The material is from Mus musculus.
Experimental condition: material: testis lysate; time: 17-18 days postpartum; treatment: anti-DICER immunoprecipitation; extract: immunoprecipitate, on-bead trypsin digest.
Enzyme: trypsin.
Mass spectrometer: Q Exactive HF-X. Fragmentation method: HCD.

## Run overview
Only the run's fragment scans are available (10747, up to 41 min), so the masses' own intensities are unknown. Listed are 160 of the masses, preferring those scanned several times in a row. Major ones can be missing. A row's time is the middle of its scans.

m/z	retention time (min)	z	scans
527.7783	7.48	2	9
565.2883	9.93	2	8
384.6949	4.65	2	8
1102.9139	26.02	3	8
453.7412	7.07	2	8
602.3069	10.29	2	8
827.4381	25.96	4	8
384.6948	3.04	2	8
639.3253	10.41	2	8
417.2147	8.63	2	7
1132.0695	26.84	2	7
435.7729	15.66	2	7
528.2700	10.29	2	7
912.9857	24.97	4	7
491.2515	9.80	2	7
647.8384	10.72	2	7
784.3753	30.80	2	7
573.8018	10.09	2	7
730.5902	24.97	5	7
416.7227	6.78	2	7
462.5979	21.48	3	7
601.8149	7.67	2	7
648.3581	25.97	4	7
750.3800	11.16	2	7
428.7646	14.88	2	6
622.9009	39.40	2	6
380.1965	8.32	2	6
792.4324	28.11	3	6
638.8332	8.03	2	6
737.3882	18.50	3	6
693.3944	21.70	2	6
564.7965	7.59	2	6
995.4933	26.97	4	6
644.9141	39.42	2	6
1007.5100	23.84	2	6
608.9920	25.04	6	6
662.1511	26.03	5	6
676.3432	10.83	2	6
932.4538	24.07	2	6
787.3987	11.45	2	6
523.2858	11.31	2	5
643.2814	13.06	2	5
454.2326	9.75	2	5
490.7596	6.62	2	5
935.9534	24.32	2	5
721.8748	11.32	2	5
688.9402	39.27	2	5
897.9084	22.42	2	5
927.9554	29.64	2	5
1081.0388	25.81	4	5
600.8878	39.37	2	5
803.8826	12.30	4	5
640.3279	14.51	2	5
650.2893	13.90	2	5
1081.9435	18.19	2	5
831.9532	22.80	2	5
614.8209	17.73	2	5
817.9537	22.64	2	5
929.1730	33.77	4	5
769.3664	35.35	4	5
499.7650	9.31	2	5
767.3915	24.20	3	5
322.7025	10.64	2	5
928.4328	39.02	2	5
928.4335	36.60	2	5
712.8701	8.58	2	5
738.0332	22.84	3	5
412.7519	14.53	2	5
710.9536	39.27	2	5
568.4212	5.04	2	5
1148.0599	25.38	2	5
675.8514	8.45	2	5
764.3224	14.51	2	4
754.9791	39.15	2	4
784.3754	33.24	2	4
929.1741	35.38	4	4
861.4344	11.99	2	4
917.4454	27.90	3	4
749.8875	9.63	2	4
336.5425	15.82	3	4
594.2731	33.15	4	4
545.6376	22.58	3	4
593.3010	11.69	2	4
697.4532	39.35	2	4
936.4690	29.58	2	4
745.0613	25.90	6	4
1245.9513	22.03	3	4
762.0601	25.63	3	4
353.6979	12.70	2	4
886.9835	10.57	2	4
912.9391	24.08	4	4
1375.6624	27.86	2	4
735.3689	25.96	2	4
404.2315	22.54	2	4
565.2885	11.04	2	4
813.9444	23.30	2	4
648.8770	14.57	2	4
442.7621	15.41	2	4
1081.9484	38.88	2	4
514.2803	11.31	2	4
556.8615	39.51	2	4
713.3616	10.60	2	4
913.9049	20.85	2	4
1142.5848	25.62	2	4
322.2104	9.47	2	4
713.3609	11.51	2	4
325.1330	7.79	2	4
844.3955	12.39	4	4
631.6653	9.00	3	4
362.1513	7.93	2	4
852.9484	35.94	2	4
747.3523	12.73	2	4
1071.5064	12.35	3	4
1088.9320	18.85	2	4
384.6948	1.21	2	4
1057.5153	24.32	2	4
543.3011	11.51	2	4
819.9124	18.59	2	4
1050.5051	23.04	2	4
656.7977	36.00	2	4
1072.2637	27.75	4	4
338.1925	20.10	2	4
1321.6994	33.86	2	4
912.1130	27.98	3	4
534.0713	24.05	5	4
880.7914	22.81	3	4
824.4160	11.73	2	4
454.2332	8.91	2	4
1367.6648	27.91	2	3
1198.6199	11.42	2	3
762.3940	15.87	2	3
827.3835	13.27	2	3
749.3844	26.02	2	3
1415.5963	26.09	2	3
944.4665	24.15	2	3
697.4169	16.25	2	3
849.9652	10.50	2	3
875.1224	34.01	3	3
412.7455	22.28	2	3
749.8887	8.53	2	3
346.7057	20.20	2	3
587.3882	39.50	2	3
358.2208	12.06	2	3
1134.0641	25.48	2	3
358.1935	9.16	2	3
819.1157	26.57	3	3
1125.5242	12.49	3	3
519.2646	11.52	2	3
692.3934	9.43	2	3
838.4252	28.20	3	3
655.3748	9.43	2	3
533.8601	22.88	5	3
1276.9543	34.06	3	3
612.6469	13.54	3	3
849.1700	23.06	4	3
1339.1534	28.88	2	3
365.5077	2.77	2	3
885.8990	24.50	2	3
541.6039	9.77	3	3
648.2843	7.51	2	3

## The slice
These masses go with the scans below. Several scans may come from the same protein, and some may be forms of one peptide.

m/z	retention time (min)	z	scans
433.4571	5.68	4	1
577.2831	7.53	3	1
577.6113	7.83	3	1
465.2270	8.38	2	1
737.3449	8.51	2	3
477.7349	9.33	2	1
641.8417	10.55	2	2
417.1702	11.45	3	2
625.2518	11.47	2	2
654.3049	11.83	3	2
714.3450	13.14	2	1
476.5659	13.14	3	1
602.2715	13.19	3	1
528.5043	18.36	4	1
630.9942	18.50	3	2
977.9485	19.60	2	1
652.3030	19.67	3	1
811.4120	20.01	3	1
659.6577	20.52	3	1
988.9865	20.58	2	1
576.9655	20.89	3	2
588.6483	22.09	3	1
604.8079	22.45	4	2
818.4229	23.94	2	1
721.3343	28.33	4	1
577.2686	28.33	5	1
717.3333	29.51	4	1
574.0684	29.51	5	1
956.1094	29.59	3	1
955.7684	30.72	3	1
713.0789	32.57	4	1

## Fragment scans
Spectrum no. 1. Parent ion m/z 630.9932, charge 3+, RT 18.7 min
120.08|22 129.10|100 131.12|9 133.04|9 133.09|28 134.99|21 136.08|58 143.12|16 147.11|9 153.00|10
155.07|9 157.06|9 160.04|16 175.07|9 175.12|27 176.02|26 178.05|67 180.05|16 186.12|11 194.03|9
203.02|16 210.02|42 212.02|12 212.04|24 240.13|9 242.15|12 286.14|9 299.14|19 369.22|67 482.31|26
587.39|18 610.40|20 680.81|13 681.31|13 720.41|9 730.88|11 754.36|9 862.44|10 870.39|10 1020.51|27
Peak assignments: {"175.12": "y1 +R", "369.22": "y3 +PP", "482.31": "y4 +I", "610.40": "y5 +K", "730.88": "y12^2", "175.07": "b2 +SS", "157.06": "b2-H2O", "133.04": "Imm-C(cam)", "136.08": "Imm-Y"}
Candidate: SSAGKDLEYGC[Carbamidomethyl]LKIPPR
Confidence: 90%
From: Endoribonuclease Dicer (Dicer1, Q8R418)

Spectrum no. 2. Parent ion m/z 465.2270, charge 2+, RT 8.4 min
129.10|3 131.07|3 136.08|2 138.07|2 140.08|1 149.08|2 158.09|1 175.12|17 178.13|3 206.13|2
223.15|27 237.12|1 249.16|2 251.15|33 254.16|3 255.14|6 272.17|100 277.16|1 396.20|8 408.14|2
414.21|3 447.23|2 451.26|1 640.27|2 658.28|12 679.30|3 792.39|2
Peak assignments: {"175.12": "y1 +R", "272.17": "y2 +P", "679.30": "y5 +YED", "792.39": "y6 +L", "251.15": "b2 +HL", "414.21": "b3 +Y", "658.28": "b5 +ED", "158.09": "y1-NH3", "254.16": "y2-H2O", "255.14": "y2-NH3", "396.20": "b3-H2O", "640.27": "b5-H2O", "223.15": "a2", "249.16": "int(LY-CO)", "277.16": "int(LY)", "408.14": "int(YED)", "136.08": "Imm-Y"}
Candidate: HLYEDPR
Confidence: 99%
From: Endoribonuclease Dicer (Dicer1, Q8R418)

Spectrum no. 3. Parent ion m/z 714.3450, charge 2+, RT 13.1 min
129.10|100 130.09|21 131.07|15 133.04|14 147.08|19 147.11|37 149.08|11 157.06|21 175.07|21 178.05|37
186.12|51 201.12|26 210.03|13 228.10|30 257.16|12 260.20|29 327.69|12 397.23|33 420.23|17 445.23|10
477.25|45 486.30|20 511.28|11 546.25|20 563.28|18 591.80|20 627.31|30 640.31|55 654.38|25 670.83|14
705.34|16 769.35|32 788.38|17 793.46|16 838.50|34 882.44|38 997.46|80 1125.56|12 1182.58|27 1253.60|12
Peak assignments: {"147.11": "y1 +K", "260.20": "y2 +L", "420.23": "y3 +C[Carbamidomethyl]", "477.25": "y4 +G", "640.31": "y5 +Y", "769.35": "y6 +E", "882.44": "y7 +L", "997.46": "y8 +D", "1125.56": "y9 +K", "563.28": "y9^2", "1182.58": "y10 +G", "591.80": "y10^2", "627.31": "y11^2 +A", "670.83": "y12^2 +S", "175.07": "b2 +SS", "546.25": "b6", "788.38": "b8 +LE", "129.10": "y1-H2O", "130.09": "y1-NH3", "157.06": "b2-H2O", "228.10": "b3-H2O", "147.08": "a2", "705.34": "p-H2O^2", "186.12": "int(GK)", "257.16": "int(AGK)", "133.04": "Imm-C(cam)"}
Candidate: SSAGKDLEYGC[Carbamidomethyl]LK
Confidence: 99%
From: Endoribonuclease Dicer (Dicer1, Q8R418)

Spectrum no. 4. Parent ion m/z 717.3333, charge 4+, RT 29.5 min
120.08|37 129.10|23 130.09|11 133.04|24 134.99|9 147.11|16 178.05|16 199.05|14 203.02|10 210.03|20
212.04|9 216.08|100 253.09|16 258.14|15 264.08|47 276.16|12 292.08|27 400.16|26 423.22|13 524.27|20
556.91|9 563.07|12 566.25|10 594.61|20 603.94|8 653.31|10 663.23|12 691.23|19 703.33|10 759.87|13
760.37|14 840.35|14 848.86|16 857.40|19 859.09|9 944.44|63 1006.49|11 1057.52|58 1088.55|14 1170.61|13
Peak assignments: {"147.11": "y1 +K", "276.16": "y2 +E", "423.22": "y3 +F", "524.27": "y4 +T", "653.31": "y5 +E", "857.40": "y7 +GF", "944.44": "y8 +S", "1057.52": "y9 +I", "1170.61": "y10 +L", "1088.55": "y19^2", "859.09": "y22^3 +FDH", "292.08": "b2 +C[Carbamidomethyl]M", "691.23": "b5 +FDH", "848.86": "b14^2", "566.25": "b14^3", "603.94": "b15^3 +L", "129.10": "y1-H2O", "130.09": "y1-NH3", "258.14": "y2-H2O", "840.35": "b14-NH3^2", "133.04": "a1", "264.08": "a2", "663.23": "a5", "253.09": "int(DH)", "400.16": "int(FDH)", "120.08": "Imm-F"}
Candidate: C[Carbamidomethyl]MFDHPDAEKTLNHLISGFETFEK
Confidence: 90%
From: Endoribonuclease Dicer (Dicer1, Q8R418)

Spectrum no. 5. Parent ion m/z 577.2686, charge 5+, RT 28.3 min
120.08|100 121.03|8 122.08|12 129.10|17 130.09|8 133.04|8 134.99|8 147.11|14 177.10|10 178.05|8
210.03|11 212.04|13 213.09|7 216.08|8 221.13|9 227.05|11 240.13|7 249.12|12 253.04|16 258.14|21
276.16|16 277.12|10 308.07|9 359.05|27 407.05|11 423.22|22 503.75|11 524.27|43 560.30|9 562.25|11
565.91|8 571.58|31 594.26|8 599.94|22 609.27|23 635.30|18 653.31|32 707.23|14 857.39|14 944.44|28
Against scan 4, this peptide measures about 16.00 Da heavier. Shared peaks include scan 4's y1, y2, y3, y4, y5 and y8. Moved by the same mass, divided by the ion's charge: that scan's b2 to 308.07, b5 to 707.23, b14^3 to 571.58, b15^3 to 609.27.
Peak assignments: {"147.11": "y1 +K", "276.16": "y2 +E", "423.22": "y3 +F", "524.27": "y4 +T", "653.31": "y5 +E", "944.44": "y8 +SGF", "308.07": "b2 +C[Carbamidomethyl]M[Oxidation]", "707.23": "b5 +FDH", "571.58": "b14^3", "609.27": "b15^3 +L", "129.10": "y1-H2O", "130.09": "y1-NH3", "258.14": "y2-H2O", "635.30": "y5-H2O", "133.04": "a1", "213.09": "int(PD)", "221.13": "int(TF-CO)", "249.12": "int(TF)", "277.12": "int(FE)", "120.08": "Imm-F"}
Candidate: C[Carbamidomethyl]M[Oxidation]FDHPDAEKTLNHLISGFETFEK
Confidence: 90%
From: Endoribonuclease Dicer (Dicer1, Q8R418)

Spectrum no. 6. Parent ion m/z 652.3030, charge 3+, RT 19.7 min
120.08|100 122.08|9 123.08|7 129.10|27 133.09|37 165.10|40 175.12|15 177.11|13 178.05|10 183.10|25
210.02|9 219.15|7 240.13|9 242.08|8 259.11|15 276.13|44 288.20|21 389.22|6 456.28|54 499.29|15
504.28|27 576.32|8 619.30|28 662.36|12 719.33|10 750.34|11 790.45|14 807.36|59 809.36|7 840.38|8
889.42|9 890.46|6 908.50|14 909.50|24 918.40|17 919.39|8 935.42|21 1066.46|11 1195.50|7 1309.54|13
Peak assignments: {"175.12": "y1 +R", "288.20": "y2 +L", "504.28": "y4 +SE", "619.30": "y5 +D", "750.34": "y6 +M", "807.36": "y7 +G", "935.42": "y8 +Q", "1066.46": "y9 +M", "1195.50": "y10 +E", "1309.54": "y11 +N", "719.33": "y12^2 +K", "840.38": "y14^2 +LE", "276.13": "b2 +FQ", "389.22": "b3 +L", "918.40": "y8-NH3", "259.11": "b2-NH3", "499.29": "int(QLEK)", "120.08": "Imm-F"}
Candidate: FQLEKNEMQGMDSELR
Confidence: 99%
From: Endoribonuclease Dicer (Dicer1, Q8R418)

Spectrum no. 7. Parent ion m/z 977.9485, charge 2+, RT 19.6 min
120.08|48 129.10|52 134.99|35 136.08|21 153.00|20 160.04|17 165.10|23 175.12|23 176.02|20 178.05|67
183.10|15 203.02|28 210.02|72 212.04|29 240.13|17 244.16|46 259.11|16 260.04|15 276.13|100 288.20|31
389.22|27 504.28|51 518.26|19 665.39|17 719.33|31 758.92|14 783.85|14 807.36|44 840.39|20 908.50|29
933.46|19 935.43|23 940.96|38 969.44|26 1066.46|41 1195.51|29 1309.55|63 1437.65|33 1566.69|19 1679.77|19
The same neutral mass as scan 6, in a different charge state and at about the same time. The peaks in common include scan 6's y4, y7, y8, y9, y10, y11, y12^2 and y14^2.
Peak assignments: {"175.12": "y1 +R", "288.20": "y2 +L", "504.28": "y4 +SE", "807.36": "y7 +GMD", "935.43": "y8 +Q", "1066.46": "y9 +M", "1195.51": "y10 +E", "1309.55": "y11 +N", "1437.65": "y12 +K", "719.33": "y12^2", "1566.69": "y13 +E", "783.85": "y13^2", "1679.77": "y14 +L", "840.39": "y14^2", "276.13": "b2 +FQ", "389.22": "b3 +L", "518.26": "b4 +E", "259.11": "b2-NH3", "969.44": "p-NH3^2", "120.08": "Imm-F"}
Candidate: FQLEKNEMQGMDSELR
Confidence: 99%
From: Endoribonuclease Dicer (Dicer1, Q8R418)

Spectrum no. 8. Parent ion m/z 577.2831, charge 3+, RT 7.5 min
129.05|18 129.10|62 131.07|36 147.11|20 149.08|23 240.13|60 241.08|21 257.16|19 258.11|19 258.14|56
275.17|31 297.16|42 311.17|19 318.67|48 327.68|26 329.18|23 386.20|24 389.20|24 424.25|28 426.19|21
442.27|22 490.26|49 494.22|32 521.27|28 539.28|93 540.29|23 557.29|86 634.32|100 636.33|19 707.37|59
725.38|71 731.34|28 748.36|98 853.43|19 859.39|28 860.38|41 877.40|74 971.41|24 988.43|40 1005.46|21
Peak assignments: {"147.11": "y1 +K", "275.17": "y2 +Q", "490.26": "y4 +SQ", "634.32": "y6 +GS", "748.36": "y7 +N", "877.40": "y8 +E", "1005.46": "y9 +Q", "258.14": "b2 +EK", "329.18": "b3 +A", "442.27": "b4 +L", "557.29": "b5 +D", "327.68": "b6^2 +P", "725.38": "b7 +A", "129.10": "y1-H2O", "257.16": "y2-H2O", "386.20": "y3-NH3", "731.34": "y7-NH3", "859.39": "y8-H2O", "860.38": "y8-NH3", "988.43": "y9-NH3", "494.22": "y9-H2O^2", "240.13": "b2-H2O", "311.17": "b3-H2O", "424.25": "b4-H2O", "539.28": "b5-H2O", "636.33": "b6-H2O", "318.67": "b6-H2O^2", "707.37": "b7-H2O", "258.11": "int(QE)", "297.16": "int(PAQ)"}
Candidate: EKALDPAQENGSSQQK
Confidence: 99%
From: Endoribonuclease Dicer (Dicer1, Q8R418)

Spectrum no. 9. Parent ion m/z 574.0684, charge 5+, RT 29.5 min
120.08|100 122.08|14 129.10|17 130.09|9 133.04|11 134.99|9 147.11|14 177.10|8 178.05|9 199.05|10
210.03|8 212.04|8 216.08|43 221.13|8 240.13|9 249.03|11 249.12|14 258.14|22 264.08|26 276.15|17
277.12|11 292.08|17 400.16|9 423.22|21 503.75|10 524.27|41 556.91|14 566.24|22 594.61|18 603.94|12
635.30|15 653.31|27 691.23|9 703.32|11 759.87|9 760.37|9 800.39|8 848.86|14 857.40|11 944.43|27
The same neutral mass as scan 4, at another charge and at about the same time. Recurring here: that scan's b15^3, y1, y2, y3, y4, y5, y7 and y8.
Peak assignments: {"147.11": "y1 +K", "276.15": "y2 +E", "423.22": "y3 +F", "524.27": "y4 +T", "653.31": "y5 +E", "800.39": "y6 +F", "857.40": "y7 +G", "944.43": "y8 +S", "292.08": "b2 +C[Carbamidomethyl]M", "691.23": "b5 +FDH", "848.86": "b14^2", "566.24": "b14^3", "603.94": "b15^3 +L", "129.10": "y1-H2O", "130.09": "y1-NH3", "258.14": "y2-H2O", "635.30": "y5-H2O", "133.04": "a1", "264.08": "a2", "221.13": "int(TF-CO)", "249.12": "int(TF)", "277.12": "int(FE)", "400.16": "int(FDH)", "120.08": "Imm-F"}
Candidate: C[Carbamidomethyl]MFDHPDAEKTLNHLISGFETFEK
Confidence: 99%
From: Endoribonuclease Dicer (Dicer1, Q8R418)

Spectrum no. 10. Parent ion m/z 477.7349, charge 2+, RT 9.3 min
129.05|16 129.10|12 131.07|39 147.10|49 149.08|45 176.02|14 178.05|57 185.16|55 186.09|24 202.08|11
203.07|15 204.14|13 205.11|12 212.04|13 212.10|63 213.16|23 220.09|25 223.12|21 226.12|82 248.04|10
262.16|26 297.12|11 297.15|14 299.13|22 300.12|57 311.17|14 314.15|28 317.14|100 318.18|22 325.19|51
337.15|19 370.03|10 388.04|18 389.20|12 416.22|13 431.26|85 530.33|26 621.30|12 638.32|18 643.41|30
Peak assignments: {"220.09": "y2 +NS", "317.14": "y3 +P", "416.22": "y4 +V", "186.09": "b2 +AN", "314.15": "b3 +Q", "638.32": "b6 +PQV", "202.08": "y2-H2O", "203.07": "y2-NH3", "299.13": "y3-H2O", "300.12": "y3-NH3", "297.12": "b3-NH3", "621.30": "b6-NH3", "311.17": "int(VPN)", "325.19": "int(PQV)"}
Candidate: ANQPQVPNS
Confidence: 99%
From: Endoribonuclease Dicer (Dicer1, Q8R418)

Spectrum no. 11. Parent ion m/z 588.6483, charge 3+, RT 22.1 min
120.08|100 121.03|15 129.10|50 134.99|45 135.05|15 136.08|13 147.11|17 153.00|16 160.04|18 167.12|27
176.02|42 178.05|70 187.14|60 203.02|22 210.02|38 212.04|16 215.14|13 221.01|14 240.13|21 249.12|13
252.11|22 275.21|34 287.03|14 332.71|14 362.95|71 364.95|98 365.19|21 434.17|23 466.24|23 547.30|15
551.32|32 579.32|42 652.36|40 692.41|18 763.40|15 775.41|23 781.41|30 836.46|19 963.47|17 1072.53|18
Peak assignments: {"147.11": "y1 +K", "275.21": "y2 +K", "551.32": "y4 +FE", "652.36": "y5 +T", "781.41": "y6 +E", "1072.53": "y9 +SGF", "775.41": "y13^2", "215.14": "b2 +TL", "466.24": "b4 +NH", "579.32": "b5 +L", "692.41": "b6 +I", "836.46": "b8 +SG", "129.10": "y1-H2O", "763.40": "y6-H2O", "187.14": "a2", "365.19": "int(LNH)", "120.08": "Imm-F"}
Candidate: TLNHLISGFETFEKK
Confidence: 99%
From: Endoribonuclease Dicer (Dicer1, Q8R418)

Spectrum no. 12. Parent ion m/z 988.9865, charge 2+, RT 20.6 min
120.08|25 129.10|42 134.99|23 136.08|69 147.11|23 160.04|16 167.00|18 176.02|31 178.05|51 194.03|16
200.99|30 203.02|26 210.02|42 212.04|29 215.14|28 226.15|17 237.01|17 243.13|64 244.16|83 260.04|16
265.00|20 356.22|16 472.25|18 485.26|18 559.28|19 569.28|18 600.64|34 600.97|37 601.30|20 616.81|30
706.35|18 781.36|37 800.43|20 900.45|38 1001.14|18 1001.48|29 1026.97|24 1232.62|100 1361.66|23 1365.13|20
Peak assignments: {"472.25": "y4", "559.28": "y5 +S", "706.35": "y6 +F", "1232.62": "y11", "616.81": "y11^2", "1361.66": "y12 +E", "243.13": "b2 +EL", "356.22": "b3 +L", "485.26": "b4 +E", "215.14": "a2", "120.08": "Imm-F"}
Candidate: ELLEMEPETAKFSPAER
Confidence: 99%
From: Endoribonuclease Dicer (Dicer1, Q8R418)

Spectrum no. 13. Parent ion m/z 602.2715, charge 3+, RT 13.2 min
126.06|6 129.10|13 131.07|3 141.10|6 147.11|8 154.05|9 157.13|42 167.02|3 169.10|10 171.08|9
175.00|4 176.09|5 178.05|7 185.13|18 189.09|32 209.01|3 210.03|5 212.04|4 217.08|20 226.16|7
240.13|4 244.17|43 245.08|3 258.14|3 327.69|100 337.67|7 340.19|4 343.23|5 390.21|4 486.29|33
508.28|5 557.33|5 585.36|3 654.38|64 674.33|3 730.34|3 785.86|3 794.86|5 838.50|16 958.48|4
Peak assignments: {"147.11": "y1 +K", "244.17": "y2 +P", "343.23": "y3 +V", "585.36": "y5 +IE", "958.48": "y8 +EED", "730.34": "y12^2", "794.86": "y13^2 +E", "217.08": "b2 +SE", "129.10": "y1-H2O", "226.16": "y2-H2O", "785.86": "y13-H2O^2", "189.09": "a2"}
Candidate: SEEDEEKEEDIEVPK
Confidence: 99%
From: Endoribonuclease Dicer (Dicer1, Q8R418)

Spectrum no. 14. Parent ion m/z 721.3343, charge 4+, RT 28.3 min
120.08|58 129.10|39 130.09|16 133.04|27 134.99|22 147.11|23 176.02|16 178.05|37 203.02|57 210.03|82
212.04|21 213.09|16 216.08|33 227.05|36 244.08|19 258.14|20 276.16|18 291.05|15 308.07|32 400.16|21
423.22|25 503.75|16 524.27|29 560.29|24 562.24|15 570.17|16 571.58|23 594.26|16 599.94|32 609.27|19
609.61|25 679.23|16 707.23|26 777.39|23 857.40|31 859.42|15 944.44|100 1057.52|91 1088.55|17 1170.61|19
Same neutral mass as scan 5, in a different charge state and at about the same time. Recurring here: that scan's b5, b14^3, b15^3, y1, y2, y3, y4 and y8.
Peak assignments: {"147.11": "y1 +K", "276.16": "y2 +E", "423.22": "y3 +F", "524.27": "y4 +T", "857.40": "y7 +GFE", "944.44": "y8 +S", "1057.52": "y9 +I", "1170.61": "y10 +L", "1088.55": "y19^2", "308.07": "b2 +C[Carbamidomethyl]M[Oxidation]", "570.17": "b4 +FD", "707.23": "b5 +H", "571.58": "b14^3", "609.27": "b15^3 +L", "129.10": "y1-H2O", "130.09": "y1-NH3", "258.14": "y2-H2O", "244.08": "b2-CH4SO", "133.04": "a1", "679.23": "a5", "213.09": "int(PD)", "400.16": "int(FDH)", "120.08": "Imm-F", "609.61": "b15^3 iso1"}
Candidate: C[Carbamidomethyl]M[Oxidation]FDHPDAEKTLNHLISGFETFEK
Confidence: 90%
From: Endoribonuclease Dicer (Dicer1, Q8R418)

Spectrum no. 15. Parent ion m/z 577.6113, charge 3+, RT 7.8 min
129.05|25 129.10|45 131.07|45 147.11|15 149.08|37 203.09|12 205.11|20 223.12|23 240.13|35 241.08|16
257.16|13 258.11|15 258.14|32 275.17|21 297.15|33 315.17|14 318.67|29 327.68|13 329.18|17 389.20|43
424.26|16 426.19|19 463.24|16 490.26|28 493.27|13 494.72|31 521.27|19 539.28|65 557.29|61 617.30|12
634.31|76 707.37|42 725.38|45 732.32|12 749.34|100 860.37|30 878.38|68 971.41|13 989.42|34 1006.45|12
Relative to scan 8, the neutral mass is about 0.98 Da heavier. The peaks in common include scan 8's b3, b5, b6^2, b7, y1, y2, y4 and y6. Shifted by that mass: that scan's y7 to 749.34, y8 to 878.38, y9 to 1006.45.
Peak assignments: {"147.11": "y1 +K", "275.17": "y2 +Q", "490.26": "y4 +SQ", "634.31": "y6 +GS", "749.34": "y7 +N[Deamidated]", "878.38": "y8 +E", "1006.45": "y9 +Q", "258.14": "b2 +EK", "329.18": "b3 +A", "557.29": "b5 +LD", "327.68": "b6^2 +P", "725.38": "b7 +A", "129.10": "y1-H2O", "257.16": "y2-H2O", "732.32": "y7-NH3", "860.37": "y8-H2O", "989.42": "y9-NH3", "494.72": "y9-H2O^2", "240.13": "b2-H2O", "424.26": "b4-H2O", "539.28": "b5-H2O", "318.67": "b6-H2O^2", "707.37": "b7-H2O", "258.11": "int(QE)", "297.15": "int(PAQ)"}
Candidate: EKALDPAQEN[Deamidated]GSSQQK
Confidence: 99%
From: Endoribonuclease Dicer (Dicer1, Q8R418)

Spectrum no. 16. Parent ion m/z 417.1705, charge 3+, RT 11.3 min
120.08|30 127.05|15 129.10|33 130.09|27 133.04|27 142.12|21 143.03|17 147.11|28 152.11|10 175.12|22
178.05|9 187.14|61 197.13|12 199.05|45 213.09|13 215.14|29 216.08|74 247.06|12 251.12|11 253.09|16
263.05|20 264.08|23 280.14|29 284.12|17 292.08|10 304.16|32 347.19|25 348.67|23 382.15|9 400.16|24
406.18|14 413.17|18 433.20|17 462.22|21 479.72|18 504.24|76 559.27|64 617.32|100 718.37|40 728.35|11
Relative to scan 4, this peptide measures about 1616.81 Da lighter. The peaks in common include scan 4's b2 and y1. Moved by the same mass, divided by the ion's charge: that scan's y19^2 to 280.14 (y5^2 here).
Peak assignments: {"147.11": "y1 +K", "347.19": "y3 +AE", "462.22": "y4 +D", "559.27": "y5 +P", "280.14": "y5^2", "348.67": "y6^2 +H", "406.18": "y7^2 +D", "479.72": "y8^2 +F", "292.08": "b2 +C[Carbamidomethyl]M", "129.10": "y1-H2O", "130.09": "y1-NH3", "133.04": "a1", "264.08": "a2", "284.12": "int(PDA)", "400.16": "int(FDH)", "413.17": "int(PDAE)", "120.08": "Imm-F"}
Candidate: C[Carbamidomethyl]MFDHPDAEK
Confidence: 99%
From: Endoribonuclease Dicer (Dicer1, Q8R418)

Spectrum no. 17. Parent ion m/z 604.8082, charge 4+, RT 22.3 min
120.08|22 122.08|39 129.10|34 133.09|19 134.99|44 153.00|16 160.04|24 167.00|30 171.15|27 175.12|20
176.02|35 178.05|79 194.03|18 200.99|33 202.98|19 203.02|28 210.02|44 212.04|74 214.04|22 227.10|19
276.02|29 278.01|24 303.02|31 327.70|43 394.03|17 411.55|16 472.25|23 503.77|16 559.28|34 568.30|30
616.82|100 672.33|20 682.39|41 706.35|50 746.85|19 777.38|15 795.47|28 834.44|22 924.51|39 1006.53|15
Against scan 12, this peptide measures about 439.25 Da heavier. Recurring here: that scan's y4, y5, y6 and y11^2. Moved by the same mass: scan 12's b2 to 682.39 (b6 here), b3 to 795.47 (b7 here), b4 to 924.51 (b8 here).
Peak assignments: {"175.12": "y1 +R", "472.25": "y4 +PAE", "559.28": "y5 +S", "706.35": "y6 +F", "834.44": "y7 +K", "1006.53": "y9 +TA", "503.77": "y9^2", "616.82": "y11^2 +PE", "411.55": "y11^3", "746.85": "y13^2 +ME", "682.39": "b6", "795.47": "b7 +L", "924.51": "b8 +E", "672.33": "y12-H2O^2", "120.08": "Imm-F"}
Candidate: SPVRELLEMEPETAKFSPAER
Confidence: 99%
From: Endoribonuclease Dicer (Dicer1, Q8R418)

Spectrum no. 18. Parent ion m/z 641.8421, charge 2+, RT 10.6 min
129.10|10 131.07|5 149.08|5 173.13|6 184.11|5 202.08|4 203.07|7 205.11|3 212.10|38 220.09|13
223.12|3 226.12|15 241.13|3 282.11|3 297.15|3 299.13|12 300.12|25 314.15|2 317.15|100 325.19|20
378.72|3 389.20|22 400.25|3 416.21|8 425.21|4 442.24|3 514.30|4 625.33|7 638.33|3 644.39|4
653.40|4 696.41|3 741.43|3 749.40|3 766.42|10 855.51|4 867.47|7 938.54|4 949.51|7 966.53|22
Against scan 10, this peptide measures about 328.21 Da heavier. Recurring here: scan 10's y2, y3 and y4. Moved by the same mass: that scan's b2 to 514.30 (b5 here), b6 to 966.53 (b9 here).
Peak assignments: {"220.09": "y2 +NS", "317.15": "y3 +P", "416.21": "y4 +V", "400.25": "b4", "514.30": "b5 +N", "867.47": "b8 +QPQ", "966.53": "b9 +V", "202.08": "y2-H2O", "203.07": "y2-NH3", "299.13": "y3-H2O", "300.12": "y3-NH3", "625.33": "b6-NH3", "949.51": "b9-NH3", "173.13": "a2", "938.54": "a9", "184.11": "int(PN-CO)", "212.10": "int(PN)", "226.12": "int(QP)", "314.15": "int(ANQ)", "325.19": "int(PQV)", "442.24": "int(KANQ)"}
Candidate: SLKANQPQVPNS
Confidence: 90%
From: Endoribonuclease Dicer (Dicer1, Q8R418)

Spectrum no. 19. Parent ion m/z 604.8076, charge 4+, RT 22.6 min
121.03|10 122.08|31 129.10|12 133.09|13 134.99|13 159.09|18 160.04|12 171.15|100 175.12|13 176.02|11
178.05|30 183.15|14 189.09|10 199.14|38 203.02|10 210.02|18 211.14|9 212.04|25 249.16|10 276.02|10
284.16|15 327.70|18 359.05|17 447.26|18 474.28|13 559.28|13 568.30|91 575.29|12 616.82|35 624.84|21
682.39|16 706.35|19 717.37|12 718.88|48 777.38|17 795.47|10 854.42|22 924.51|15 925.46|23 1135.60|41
The same precursor as scan 17 and at about the same time. Shared peaks include that scan's b6, b7, b8, y1, y5, y6 and y11^2.
Peak assignments: {"175.12": "y1 +R", "559.28": "y5", "706.35": "y6 +F", "616.82": "y11^2", "284.16": "b3 +SPV", "682.39": "b6 +REL", "795.47": "b7 +L", "924.51": "b8 +E"}
Candidate: SPVRELLEMEPETAKFSPAER
Confidence: 90%
From: Endoribonuclease Dicer (Dicer1, Q8R418)

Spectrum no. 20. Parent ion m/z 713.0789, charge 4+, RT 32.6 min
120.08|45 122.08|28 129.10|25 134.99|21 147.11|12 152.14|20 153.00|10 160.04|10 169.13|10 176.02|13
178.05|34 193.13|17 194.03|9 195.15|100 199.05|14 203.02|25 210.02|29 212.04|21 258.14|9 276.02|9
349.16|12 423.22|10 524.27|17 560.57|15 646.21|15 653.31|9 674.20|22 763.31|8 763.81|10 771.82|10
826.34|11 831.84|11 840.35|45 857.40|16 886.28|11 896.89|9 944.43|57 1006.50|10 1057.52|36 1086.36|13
Compared with scan 4, the neutral mass is about 17.02 Da lighter. The peaks in common include scan 4's y1, y3, y4, y5, y7, y8 and y9. Moved by the same mass, divided by the ion's charge: scan 4's b5 to 674.20, b14^2 to 840.35, b14^3 to 560.57.
Peak assignments: {"147.11": "y1 +K", "423.22": "y3 +FE", "524.27": "y4 +T", "653.31": "y5 +E", "857.40": "y7 +GF", "944.43": "y8 +S", "1057.52": "y9 +I", "674.20": "b5", "886.28": "b7 +PD", "1086.36": "b9 +AE", "771.82": "b13^2", "840.35": "b14^2 +H", "560.57": "b14^3", "896.89": "b15^2 +L", "129.10": "y1-H2O", "258.14": "y2-H2O", "763.31": "b13-NH3^2", "831.84": "b14-NH3^2", "646.21": "a5", "120.08": "Imm-F", "763.81": "b13-NH3^2 iso1"}
Candidate: C[Pyro-carbamidomethyl]MFDHPDAEKTLNHLISGFETFEK
Confidence: 70%
From: Endoribonuclease Dicer (Dicer1, Q8R418), if the peptide is right

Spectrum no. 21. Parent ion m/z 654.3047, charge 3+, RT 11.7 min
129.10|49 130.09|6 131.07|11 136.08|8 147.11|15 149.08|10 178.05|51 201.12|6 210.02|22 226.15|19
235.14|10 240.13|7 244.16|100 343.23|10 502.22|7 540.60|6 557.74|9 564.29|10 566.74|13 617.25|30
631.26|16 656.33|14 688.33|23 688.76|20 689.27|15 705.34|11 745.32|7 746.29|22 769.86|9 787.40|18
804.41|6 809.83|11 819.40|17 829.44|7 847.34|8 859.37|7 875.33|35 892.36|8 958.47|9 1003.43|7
Against scan 13, the neutral mass is about 156.10 Da heavier. Recurring here: that scan's y1, y2, y3 and y8.
Peak assignments: {"147.11": "y1 +K", "244.16": "y2 +P", "343.23": "y3 +V", "958.47": "y8", "502.22": "b4", "617.25": "b5 +D", "746.29": "b6 +E", "875.33": "b7 +E", "1003.43": "b8 +K", "566.74": "b9^2 +E", "631.26": "b10^2 +E", "745.32": "b12^2 +DI", "809.83": "b13^2 +E", "859.37": "b14^2 +V", "129.10": "y1-H2O", "130.09": "y1-NH3", "226.15": "y2-H2O", "557.74": "b9-H2O^2", "847.34": "a7"}
Candidate: RSEEDEEKEEDIEVPK
Confidence: 99%
From: Endoribonuclease Dicer (Dicer1, Q8R418)

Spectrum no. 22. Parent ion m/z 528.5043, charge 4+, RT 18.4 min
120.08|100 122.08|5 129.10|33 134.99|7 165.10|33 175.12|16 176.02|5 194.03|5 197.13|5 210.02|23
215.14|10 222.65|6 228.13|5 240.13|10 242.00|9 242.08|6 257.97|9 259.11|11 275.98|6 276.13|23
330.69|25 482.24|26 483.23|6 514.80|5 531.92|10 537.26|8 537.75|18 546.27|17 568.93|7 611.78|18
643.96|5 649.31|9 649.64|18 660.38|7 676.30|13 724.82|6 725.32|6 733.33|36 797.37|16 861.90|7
Relative to scan 6, this peptide measures about 156.10 Da heavier. Recurring here: that scan's b2 and y1. Shifted by that mass, divided by the ion's charge: scan 6's y4 to 660.38 (y5 here), y12^2 to 797.37 (y13^2 here).
Peak assignments: {"175.12": "y1 +R", "222.65": "y3^2 +LR", "660.38": "y5 +SE", "330.69": "y5^2", "482.24": "y8^2 +GMD", "546.27": "y9^2 +Q", "611.78": "y10^2 +M", "676.30": "y11^2 +E", "733.33": "y12^2 +N", "797.37": "y13^2 +K", "531.92": "y13^3", "861.90": "y14^2 +E", "276.13": "b2 +FQ", "537.26": "y9-H2O^2", "537.75": "y9-NH3^2", "724.82": "y12-NH3^2", "259.11": "b2-NH3", "120.08": "Imm-F", "725.32": "y12-NH3^2 iso1"}
Candidate: FQLEKNEMQGMDSELRR
Confidence: 99%
From: Endoribonuclease Dicer (Dicer1, Q8R418)

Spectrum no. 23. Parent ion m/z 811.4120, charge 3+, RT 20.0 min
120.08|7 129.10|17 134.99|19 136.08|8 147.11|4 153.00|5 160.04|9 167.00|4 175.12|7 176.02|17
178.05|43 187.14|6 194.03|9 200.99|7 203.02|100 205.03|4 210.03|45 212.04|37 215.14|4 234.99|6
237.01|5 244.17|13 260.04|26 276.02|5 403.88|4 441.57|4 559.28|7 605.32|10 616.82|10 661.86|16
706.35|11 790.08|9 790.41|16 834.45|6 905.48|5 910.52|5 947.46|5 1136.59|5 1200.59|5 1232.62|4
Relative to scan 17, the neutral mass is about 16.01 Da heavier. The peaks in common include scan 17's y1, y5, y6, y7 and y11^2.
Peak assignments: {"175.12": "y1 +R", "559.28": "y5", "706.35": "y6 +F", "834.45": "y7 +K", "905.48": "y8 +A", "1232.62": "y11 +PET", "616.82": "y11^2", "1200.59": "b10", "1136.59": "b10-CH4SO", "790.08": "p-CH4SO^3", "120.08": "Imm-F", "790.41": "p-CH4SO^3 iso1"}
Candidate: SPVRELLEM[Oxidation]EPETAKFSPAER
Confidence: 90%
From: Endoribonuclease Dicer (Dicer1, Q8R418)

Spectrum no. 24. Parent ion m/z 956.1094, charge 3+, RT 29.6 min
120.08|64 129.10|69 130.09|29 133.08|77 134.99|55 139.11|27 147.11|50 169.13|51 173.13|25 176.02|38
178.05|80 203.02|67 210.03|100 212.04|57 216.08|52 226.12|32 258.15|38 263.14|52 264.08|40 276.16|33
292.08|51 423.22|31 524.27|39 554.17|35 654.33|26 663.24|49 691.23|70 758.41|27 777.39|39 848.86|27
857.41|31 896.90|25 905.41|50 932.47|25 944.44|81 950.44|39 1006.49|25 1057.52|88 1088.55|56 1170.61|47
The same neutral mass as scan 9, in a different charge state and at about the same time. Shared peaks include scan 9's b5, b14^2, y1, y2, y3, y4, y7 and y8.
Peak assignments: {"147.11": "y1 +K", "276.16": "y2 +E", "423.22": "y3 +F", "524.27": "y4 +T", "857.41": "y7 +GFE", "944.44": "y8 +S", "1057.52": "y9 +I", "1170.61": "y10 +L", "654.33": "y11^2 +H", "1088.55": "y19^2", "292.08": "b2 +C[Carbamidomethyl]M", "554.17": "b4 +FD", "691.23": "b5 +H", "848.86": "b14^2", "905.41": "b15^2 +L", "129.10": "y1-H2O", "130.09": "y1-NH3", "258.15": "y2-H2O", "896.90": "b15-NH3^2", "264.08": "a2", "663.24": "a5", "950.44": "p-NH3^3", "120.08": "Imm-F"}
Candidate: C[Carbamidomethyl]MFDHPDAEKTLNHLISGFETFEK
Confidence: 99%
From: Endoribonuclease Dicer (Dicer1, Q8R418)

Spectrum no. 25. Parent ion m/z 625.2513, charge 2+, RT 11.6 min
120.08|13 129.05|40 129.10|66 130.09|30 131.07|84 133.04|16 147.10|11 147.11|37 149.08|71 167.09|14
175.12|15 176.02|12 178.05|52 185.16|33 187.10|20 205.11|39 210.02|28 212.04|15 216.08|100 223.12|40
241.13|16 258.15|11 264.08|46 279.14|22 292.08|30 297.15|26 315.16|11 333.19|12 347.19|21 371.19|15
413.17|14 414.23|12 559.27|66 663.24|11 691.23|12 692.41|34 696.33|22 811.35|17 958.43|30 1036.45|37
Same neutral mass as scan 16, at another charge and at about the same time. Shared peaks include scan 16's b2, y1, y3 and y5.
Peak assignments: {"147.11": "y1 +K", "347.19": "y3 +AE", "559.27": "y5 +PD", "696.33": "y6 +H", "811.35": "y7 +D", "958.43": "y8 +F", "292.08": "b2 +C[Carbamidomethyl]M", "691.23": "b5 +FDH", "129.10": "y1-H2O", "130.09": "y1-NH3", "258.15": "y2-H2O", "133.04": "a1", "264.08": "a2", "663.24": "a5", "413.17": "int(PDAE)", "120.08": "Imm-F"}
Candidate: C[Carbamidomethyl]MFDHPDAEK
Confidence: 99%
From: Endoribonuclease Dicer (Dicer1, Q8R418)

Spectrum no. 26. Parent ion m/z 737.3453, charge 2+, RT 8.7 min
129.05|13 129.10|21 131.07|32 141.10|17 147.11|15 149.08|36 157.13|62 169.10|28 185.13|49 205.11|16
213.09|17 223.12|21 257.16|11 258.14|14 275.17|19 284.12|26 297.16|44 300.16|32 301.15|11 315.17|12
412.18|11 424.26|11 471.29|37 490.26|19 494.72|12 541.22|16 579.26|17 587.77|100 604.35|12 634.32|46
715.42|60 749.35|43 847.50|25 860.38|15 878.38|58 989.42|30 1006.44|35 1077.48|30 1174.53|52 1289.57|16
Relative to scan 15, the neutral mass is about 257.14 Da lighter. The peaks in common include that scan's y1, y2, y4, y6, y7, y8 and y9. Moved by the same mass: that scan's b5 to 300.16 (b3 here).
Peak assignments: {"147.11": "y1 +K", "275.17": "y2 +Q", "490.26": "y4 +SQ", "634.32": "y6 +GS", "749.35": "y7 +N[Deamidated]", "878.38": "y8 +E", "1006.44": "y9 +Q", "1077.48": "y10 +A", "1174.53": "y11 +P", "587.77": "y11^2", "185.13": "b2 +AL", "300.16": "b3 +D", "129.10": "y1-H2O", "257.16": "y2-H2O", "258.14": "y2-NH3", "860.38": "y8-H2O", "989.42": "y9-NH3", "494.72": "y9-H2O^2", "579.26": "y11-NH3^2", "157.13": "a2", "141.10": "int(PA-CO)", "169.10": "int(PA)", "213.09": "int(DP)", "284.12": "int(DPA)", "297.16": "int(PAQ)", "412.18": "int(DPAQ)", "541.22": "int(PAQEN[Deamidated])"}
Candidate: ALDPAQEN[Deamidated]GSSQQK
Confidence: 99%
From: Endoribonuclease Dicer (Dicer1, Q8R418)

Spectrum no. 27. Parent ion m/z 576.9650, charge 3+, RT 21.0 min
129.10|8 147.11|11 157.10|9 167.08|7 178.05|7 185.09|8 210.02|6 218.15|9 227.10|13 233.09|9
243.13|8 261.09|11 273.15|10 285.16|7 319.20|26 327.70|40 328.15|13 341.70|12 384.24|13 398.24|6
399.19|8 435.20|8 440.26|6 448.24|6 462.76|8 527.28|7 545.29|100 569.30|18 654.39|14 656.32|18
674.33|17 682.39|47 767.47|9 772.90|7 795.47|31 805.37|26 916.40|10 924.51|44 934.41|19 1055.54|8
Against scan 19, the neutral mass is about 687.33 Da lighter. The peaks in common include scan 19's b6, b7 and b8. Shifted by that mass, divided by the ion's charge: scan 19's y11^2 to 273.15 (y5^2 here).
Peak assignments: {"147.11": "y1 +K", "218.15": "y2 +A", "319.20": "y3 +T", "448.24": "y4 +E", "545.29": "y5 +P", "273.15": "y5^2", "674.33": "y6 +E", "805.37": "y7 +M", "934.41": "y8 +E", "772.90": "y13^2", "185.09": "b2 +SP", "440.26": "b4 +VR", "569.30": "b5 +E", "285.16": "b5^2", "682.39": "b6 +L", "341.70": "b6^2", "795.47": "b7 +L", "398.24": "b7^2", "924.51": "b8 +E", "462.76": "b8^2", "129.10": "y1-H2O", "527.28": "y5-H2O", "656.32": "y6-H2O", "916.40": "y8-H2O", "167.08": "b2-H2O", "157.10": "a2", "654.39": "a6", "767.47": "a7", "227.10": "int(EP)", "233.09": "int(EM-CO)", "243.13": "int(EL)", "261.09": "int(EM)", "328.15": "int(PET)", "399.19": "int(PETA)"}
Candidate: SPVRELLEMEPETAK
Confidence: 99%
From: Endoribonuclease Dicer (Dicer1, Q8R418)

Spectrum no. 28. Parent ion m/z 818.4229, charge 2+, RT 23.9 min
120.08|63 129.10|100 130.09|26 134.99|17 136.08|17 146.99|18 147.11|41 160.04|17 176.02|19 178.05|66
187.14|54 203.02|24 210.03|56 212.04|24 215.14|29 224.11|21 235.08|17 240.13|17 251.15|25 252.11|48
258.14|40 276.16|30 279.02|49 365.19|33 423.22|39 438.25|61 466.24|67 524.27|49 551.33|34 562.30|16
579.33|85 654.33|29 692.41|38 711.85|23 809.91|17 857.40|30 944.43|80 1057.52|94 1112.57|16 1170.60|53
Relative to scan 11, the neutral mass is about 128.09 Da lighter. The peaks in common include scan 11's b2, b4, b5, b6 and y1. Moved by the same mass: scan 11's y4 to 423.22 (y3 here), y5 to 524.27 (y4 here), y9 to 944.43 (y8 here).
Peak assignments: {"147.11": "y1 +K", "276.16": "y2 +E", "423.22": "y3 +F", "524.27": "y4 +T", "857.40": "y7 +GFE", "944.43": "y8 +S", "1057.52": "y9 +I", "1170.60": "y10 +L", "654.33": "y11^2 +H", "215.14": "b2 +TL", "466.24": "b4 +NH", "579.33": "b5 +L", "692.41": "b6 +I", "1112.57": "b10", "129.10": "y1-H2O", "130.09": "y1-NH3", "258.14": "y2-H2O", "562.30": "b5-NH3", "187.14": "a2", "438.25": "a4", "551.33": "a5", "809.91": "p-NH3^2", "224.11": "int(NH-CO)", "251.15": "int(HL)", "252.11": "int(NH)", "365.19": "int(LNH)", "120.08": "Imm-F"}
Candidate: TLNHLISGFETFEK
Confidence: 99%
From: Endoribonuclease Dicer (Dicer1, Q8R418)

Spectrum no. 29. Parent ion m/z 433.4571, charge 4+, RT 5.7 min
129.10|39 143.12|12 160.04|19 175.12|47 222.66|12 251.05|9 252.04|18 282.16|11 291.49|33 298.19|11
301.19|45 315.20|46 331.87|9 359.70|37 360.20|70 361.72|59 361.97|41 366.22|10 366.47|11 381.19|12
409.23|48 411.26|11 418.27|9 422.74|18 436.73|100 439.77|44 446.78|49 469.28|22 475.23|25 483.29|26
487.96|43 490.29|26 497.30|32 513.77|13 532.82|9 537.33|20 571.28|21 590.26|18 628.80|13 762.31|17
Peak assignments: {"175.12": "y1 +R", "360.20": "y3 +GQ", "475.23": "y4 +D", "590.26": "y5 +D", "762.31": "y7 +GD", "359.70": "b6^2", "436.73": "b8^2 +PG", "291.49": "b8^3", "513.77": "b10^2 +PG", "571.28": "b11^2 +D", "381.19": "b11^3", "628.80": "b12^2 +D"}
Candidate: RGPHRNPGPGDDDGQR
Confidence: 99%
From: Tumor suppressor ARF (Cdkn2a, Q64364)

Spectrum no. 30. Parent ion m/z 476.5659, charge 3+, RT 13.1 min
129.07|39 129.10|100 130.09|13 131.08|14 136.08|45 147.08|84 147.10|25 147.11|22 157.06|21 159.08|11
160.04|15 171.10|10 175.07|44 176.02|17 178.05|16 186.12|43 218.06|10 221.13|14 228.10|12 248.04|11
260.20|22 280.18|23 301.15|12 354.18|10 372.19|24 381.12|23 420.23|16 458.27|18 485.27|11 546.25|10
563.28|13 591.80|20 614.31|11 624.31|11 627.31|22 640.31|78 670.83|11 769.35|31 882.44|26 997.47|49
The same neutral mass as scan 3, at another charge and at about the same time. Recurring here: scan 3's y5, y6, y7, y8, y9^2, y10^2, y11^2 and y12^2.
Peak assignments: {"147.11": "y1 +K", "260.20": "y2 +L", "420.23": "y3 +C[Carbamidomethyl]", "640.31": "y5 +YG", "769.35": "y6 +E", "882.44": "y7 +L", "997.47": "y8 +D", "563.28": "y9^2 +K", "591.80": "y10^2 +G", "627.31": "y11^2 +A", "670.83": "y12^2 +S", "175.07": "b2 +SS", "546.25": "b6", "129.10": "y1-H2O", "130.09": "y1-NH3", "157.06": "b2-H2O", "228.10": "b3-H2O", "147.08": "a2", "129.07": "int(AG)", "131.08": "int(SA-CO)", "159.08": "int(SA)", "186.12": "int(GK)", "218.06": "int(GC[Carbamidomethyl])", "301.15": "int(GKD)", "372.19": "int(AGKD)", "381.12": "int(YGC[Carbamidomethyl])", "136.08": "Imm-Y"}
Candidate: SSAGKDLEYGC[Carbamidomethyl]LK
Confidence: 99%
From: Endoribonuclease Dicer (Dicer1, Q8R418)

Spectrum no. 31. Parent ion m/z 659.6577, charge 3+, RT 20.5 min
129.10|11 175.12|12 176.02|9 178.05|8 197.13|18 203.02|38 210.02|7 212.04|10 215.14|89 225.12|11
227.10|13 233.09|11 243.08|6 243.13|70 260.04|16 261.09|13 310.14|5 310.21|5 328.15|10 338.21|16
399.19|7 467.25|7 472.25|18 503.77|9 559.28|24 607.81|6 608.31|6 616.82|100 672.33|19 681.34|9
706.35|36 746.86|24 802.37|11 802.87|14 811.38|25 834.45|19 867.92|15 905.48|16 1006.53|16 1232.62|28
The same neutral mass as scan 12, in a different charge state and at about the same time. The peaks in common include that scan's b2, y4, y5, y6, y11 and y11^2.
Peak assignments: {"175.12": "y1 +R", "472.25": "y4 +PAE", "559.28": "y5 +S", "706.35": "y6 +F", "834.45": "y7 +K", "905.48": "y8 +A", "1006.53": "y9 +T", "503.77": "y9^2", "1232.62": "y11 +PE", "616.82": "y11^2", "681.34": "y12^2 +E", "746.86": "y13^2 +M", "811.38": "y14^2 +E", "867.92": "y15^2 +L", "243.13": "b2 +EL", "607.81": "y11-H2O^2", "672.33": "y12-H2O^2", "802.37": "y14-H2O^2", "225.12": "b2-H2O", "338.21": "b3-H2O", "467.25": "b4-H2O", "215.14": "a2", "227.10": "int(EP)", "233.09": "int(EM-CO)", "243.08": "int(EM-H2O)", "261.09": "int(EM)", "310.14": "int(PET-H2O)", "328.15": "int(PET)", "399.19": "int(PETA)", "608.31": "y11-H2O^2 iso1", "802.87": "y14-H2O^2 iso1"}
Candidate: ELLEMEPETAKFSPAER
Confidence: 99%
From: Endoribonuclease Dicer (Dicer1, Q8R418)

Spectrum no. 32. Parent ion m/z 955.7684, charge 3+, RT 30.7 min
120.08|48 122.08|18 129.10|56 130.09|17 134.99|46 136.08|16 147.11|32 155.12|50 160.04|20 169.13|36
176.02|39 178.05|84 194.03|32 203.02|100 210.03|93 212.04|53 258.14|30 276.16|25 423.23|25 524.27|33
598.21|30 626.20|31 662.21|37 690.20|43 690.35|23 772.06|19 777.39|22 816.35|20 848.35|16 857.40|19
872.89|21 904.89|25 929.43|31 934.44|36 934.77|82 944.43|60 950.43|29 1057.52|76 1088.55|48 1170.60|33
Peak assignments: {"147.11": "y1 +K", "276.16": "y2 +E", "423.23": "y3 +F", "524.27": "y4 +T", "857.40": "y7 +GFE", "944.43": "y8 +S", "1057.52": "y9 +I", "1170.60": "y10 +L", "1088.55": "y19^2", "690.20": "b5", "848.35": "b14^2", "904.89": "b15^2 +L", "129.10": "y1-H2O", "130.09": "y1-NH3", "258.14": "y2-H2O", "626.20": "b5-CH4SO", "662.21": "a5", "120.08": "Imm-F"}
Candidate: C[Pyro-carbamidomethyl]M[Oxidation]FDHPDAEKTLNHLISGFETFEK
Confidence: 35%
From: Endoribonuclease Dicer (Dicer1, Q8R418), if the peptide is right

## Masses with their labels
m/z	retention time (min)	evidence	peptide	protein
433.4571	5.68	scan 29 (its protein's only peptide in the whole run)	RGPHRNPGPGDDDGQR	Cdkn2a (rests on one peptide)
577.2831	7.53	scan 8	EKALDPAQENGSSQQK	Dicer1
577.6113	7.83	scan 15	EKALDPAQEN[Deamidated]GSSQQK	Dicer1
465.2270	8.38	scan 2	HLYEDPR	Dicer1
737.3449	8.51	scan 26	ALDPAQEN[Deamidated]GSSQQK	Dicer1
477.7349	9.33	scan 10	ANQPQVPNS	Dicer1
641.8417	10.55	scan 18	SLKANQPQVPNS	Dicer1
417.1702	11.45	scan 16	C[Carbamidomethyl]MFDHPDAEK	Dicer1
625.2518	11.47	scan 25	C[Carbamidomethyl]MFDHPDAEK	Dicer1
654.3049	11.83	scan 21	RSEEDEEKEEDIEVPK	Dicer1
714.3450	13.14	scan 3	SSAGKDLEYGC[Carbamidomethyl]LK	Dicer1
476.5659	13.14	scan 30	SSAGKDLEYGC[Carbamidomethyl]LK	Dicer1
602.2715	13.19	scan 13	SEEDEEKEEDIEVPK	Dicer1
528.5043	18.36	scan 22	FQLEKNEMQGMDSELRR	Dicer1
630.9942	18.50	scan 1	SSAGKDLEYGC[Carbamidomethyl]LKIPPR	Dicer1
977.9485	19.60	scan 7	FQLEKNEMQGMDSELR	Dicer1
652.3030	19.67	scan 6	FQLEKNEMQGMDSELR	Dicer1
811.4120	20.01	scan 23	SPVRELLEM[Oxidation]EPETAKFSPAER	Dicer1
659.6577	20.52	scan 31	ELLEMEPETAKFSPAER	Dicer1
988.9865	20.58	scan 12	ELLEMEPETAKFSPAER	Dicer1
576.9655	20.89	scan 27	SPVRELLEMEPETAK	Dicer1
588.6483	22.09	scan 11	TLNHLISGFETFEKK	Dicer1
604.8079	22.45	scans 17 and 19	SPVRELLEMEPETAKFSPAER	Dicer1
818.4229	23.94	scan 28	TLNHLISGFETFEK	Dicer1
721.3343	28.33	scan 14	C[Carbamidomethyl]M[Oxidation]FDHPDAEKTLNHLISGFETFEK	Dicer1
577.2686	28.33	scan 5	C[Carbamidomethyl]M[Oxidation]FDHPDAEKTLNHLISGFETFEK	Dicer1
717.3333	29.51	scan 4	C[Carbamidomethyl]MFDHPDAEKTLNHLISGFETFEK	Dicer1
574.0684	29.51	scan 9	C[Carbamidomethyl]MFDHPDAEKTLNHLISGFETFEK	Dicer1
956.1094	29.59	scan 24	C[Carbamidomethyl]MFDHPDAEKTLNHLISGFETFEK	Dicer1
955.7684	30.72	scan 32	C[Pyro-carbamidomethyl]M[Oxidation]FDHPDAEKTLNHLISGFETFEK (only a guess)	Dicer1, if the peptide is right
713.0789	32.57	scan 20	C[Pyro-carbamidomethyl]MFDHPDAEKTLNHLISGFETFEK (uncertain)	Dicer1, if the peptide is right

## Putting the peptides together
- Scans 1, 2, 3, 4, 5, 6, 7, 8, 9, 10, 11, 12, 13, 14, 15, 16, 17, 18, 19, 21, 22, 23, 24, 25, 26, 27, 28, 30 and 31: 18 peptides of Endoribonuclease Dicer (Dicer1, Q8R418). These scans cover residues 1596-1611, 1625-1666, 1713-1719, 1769-1800, 1846-1866 and 1905-1916 of its 1916 residues. Scans 20 and 32 may belong here too.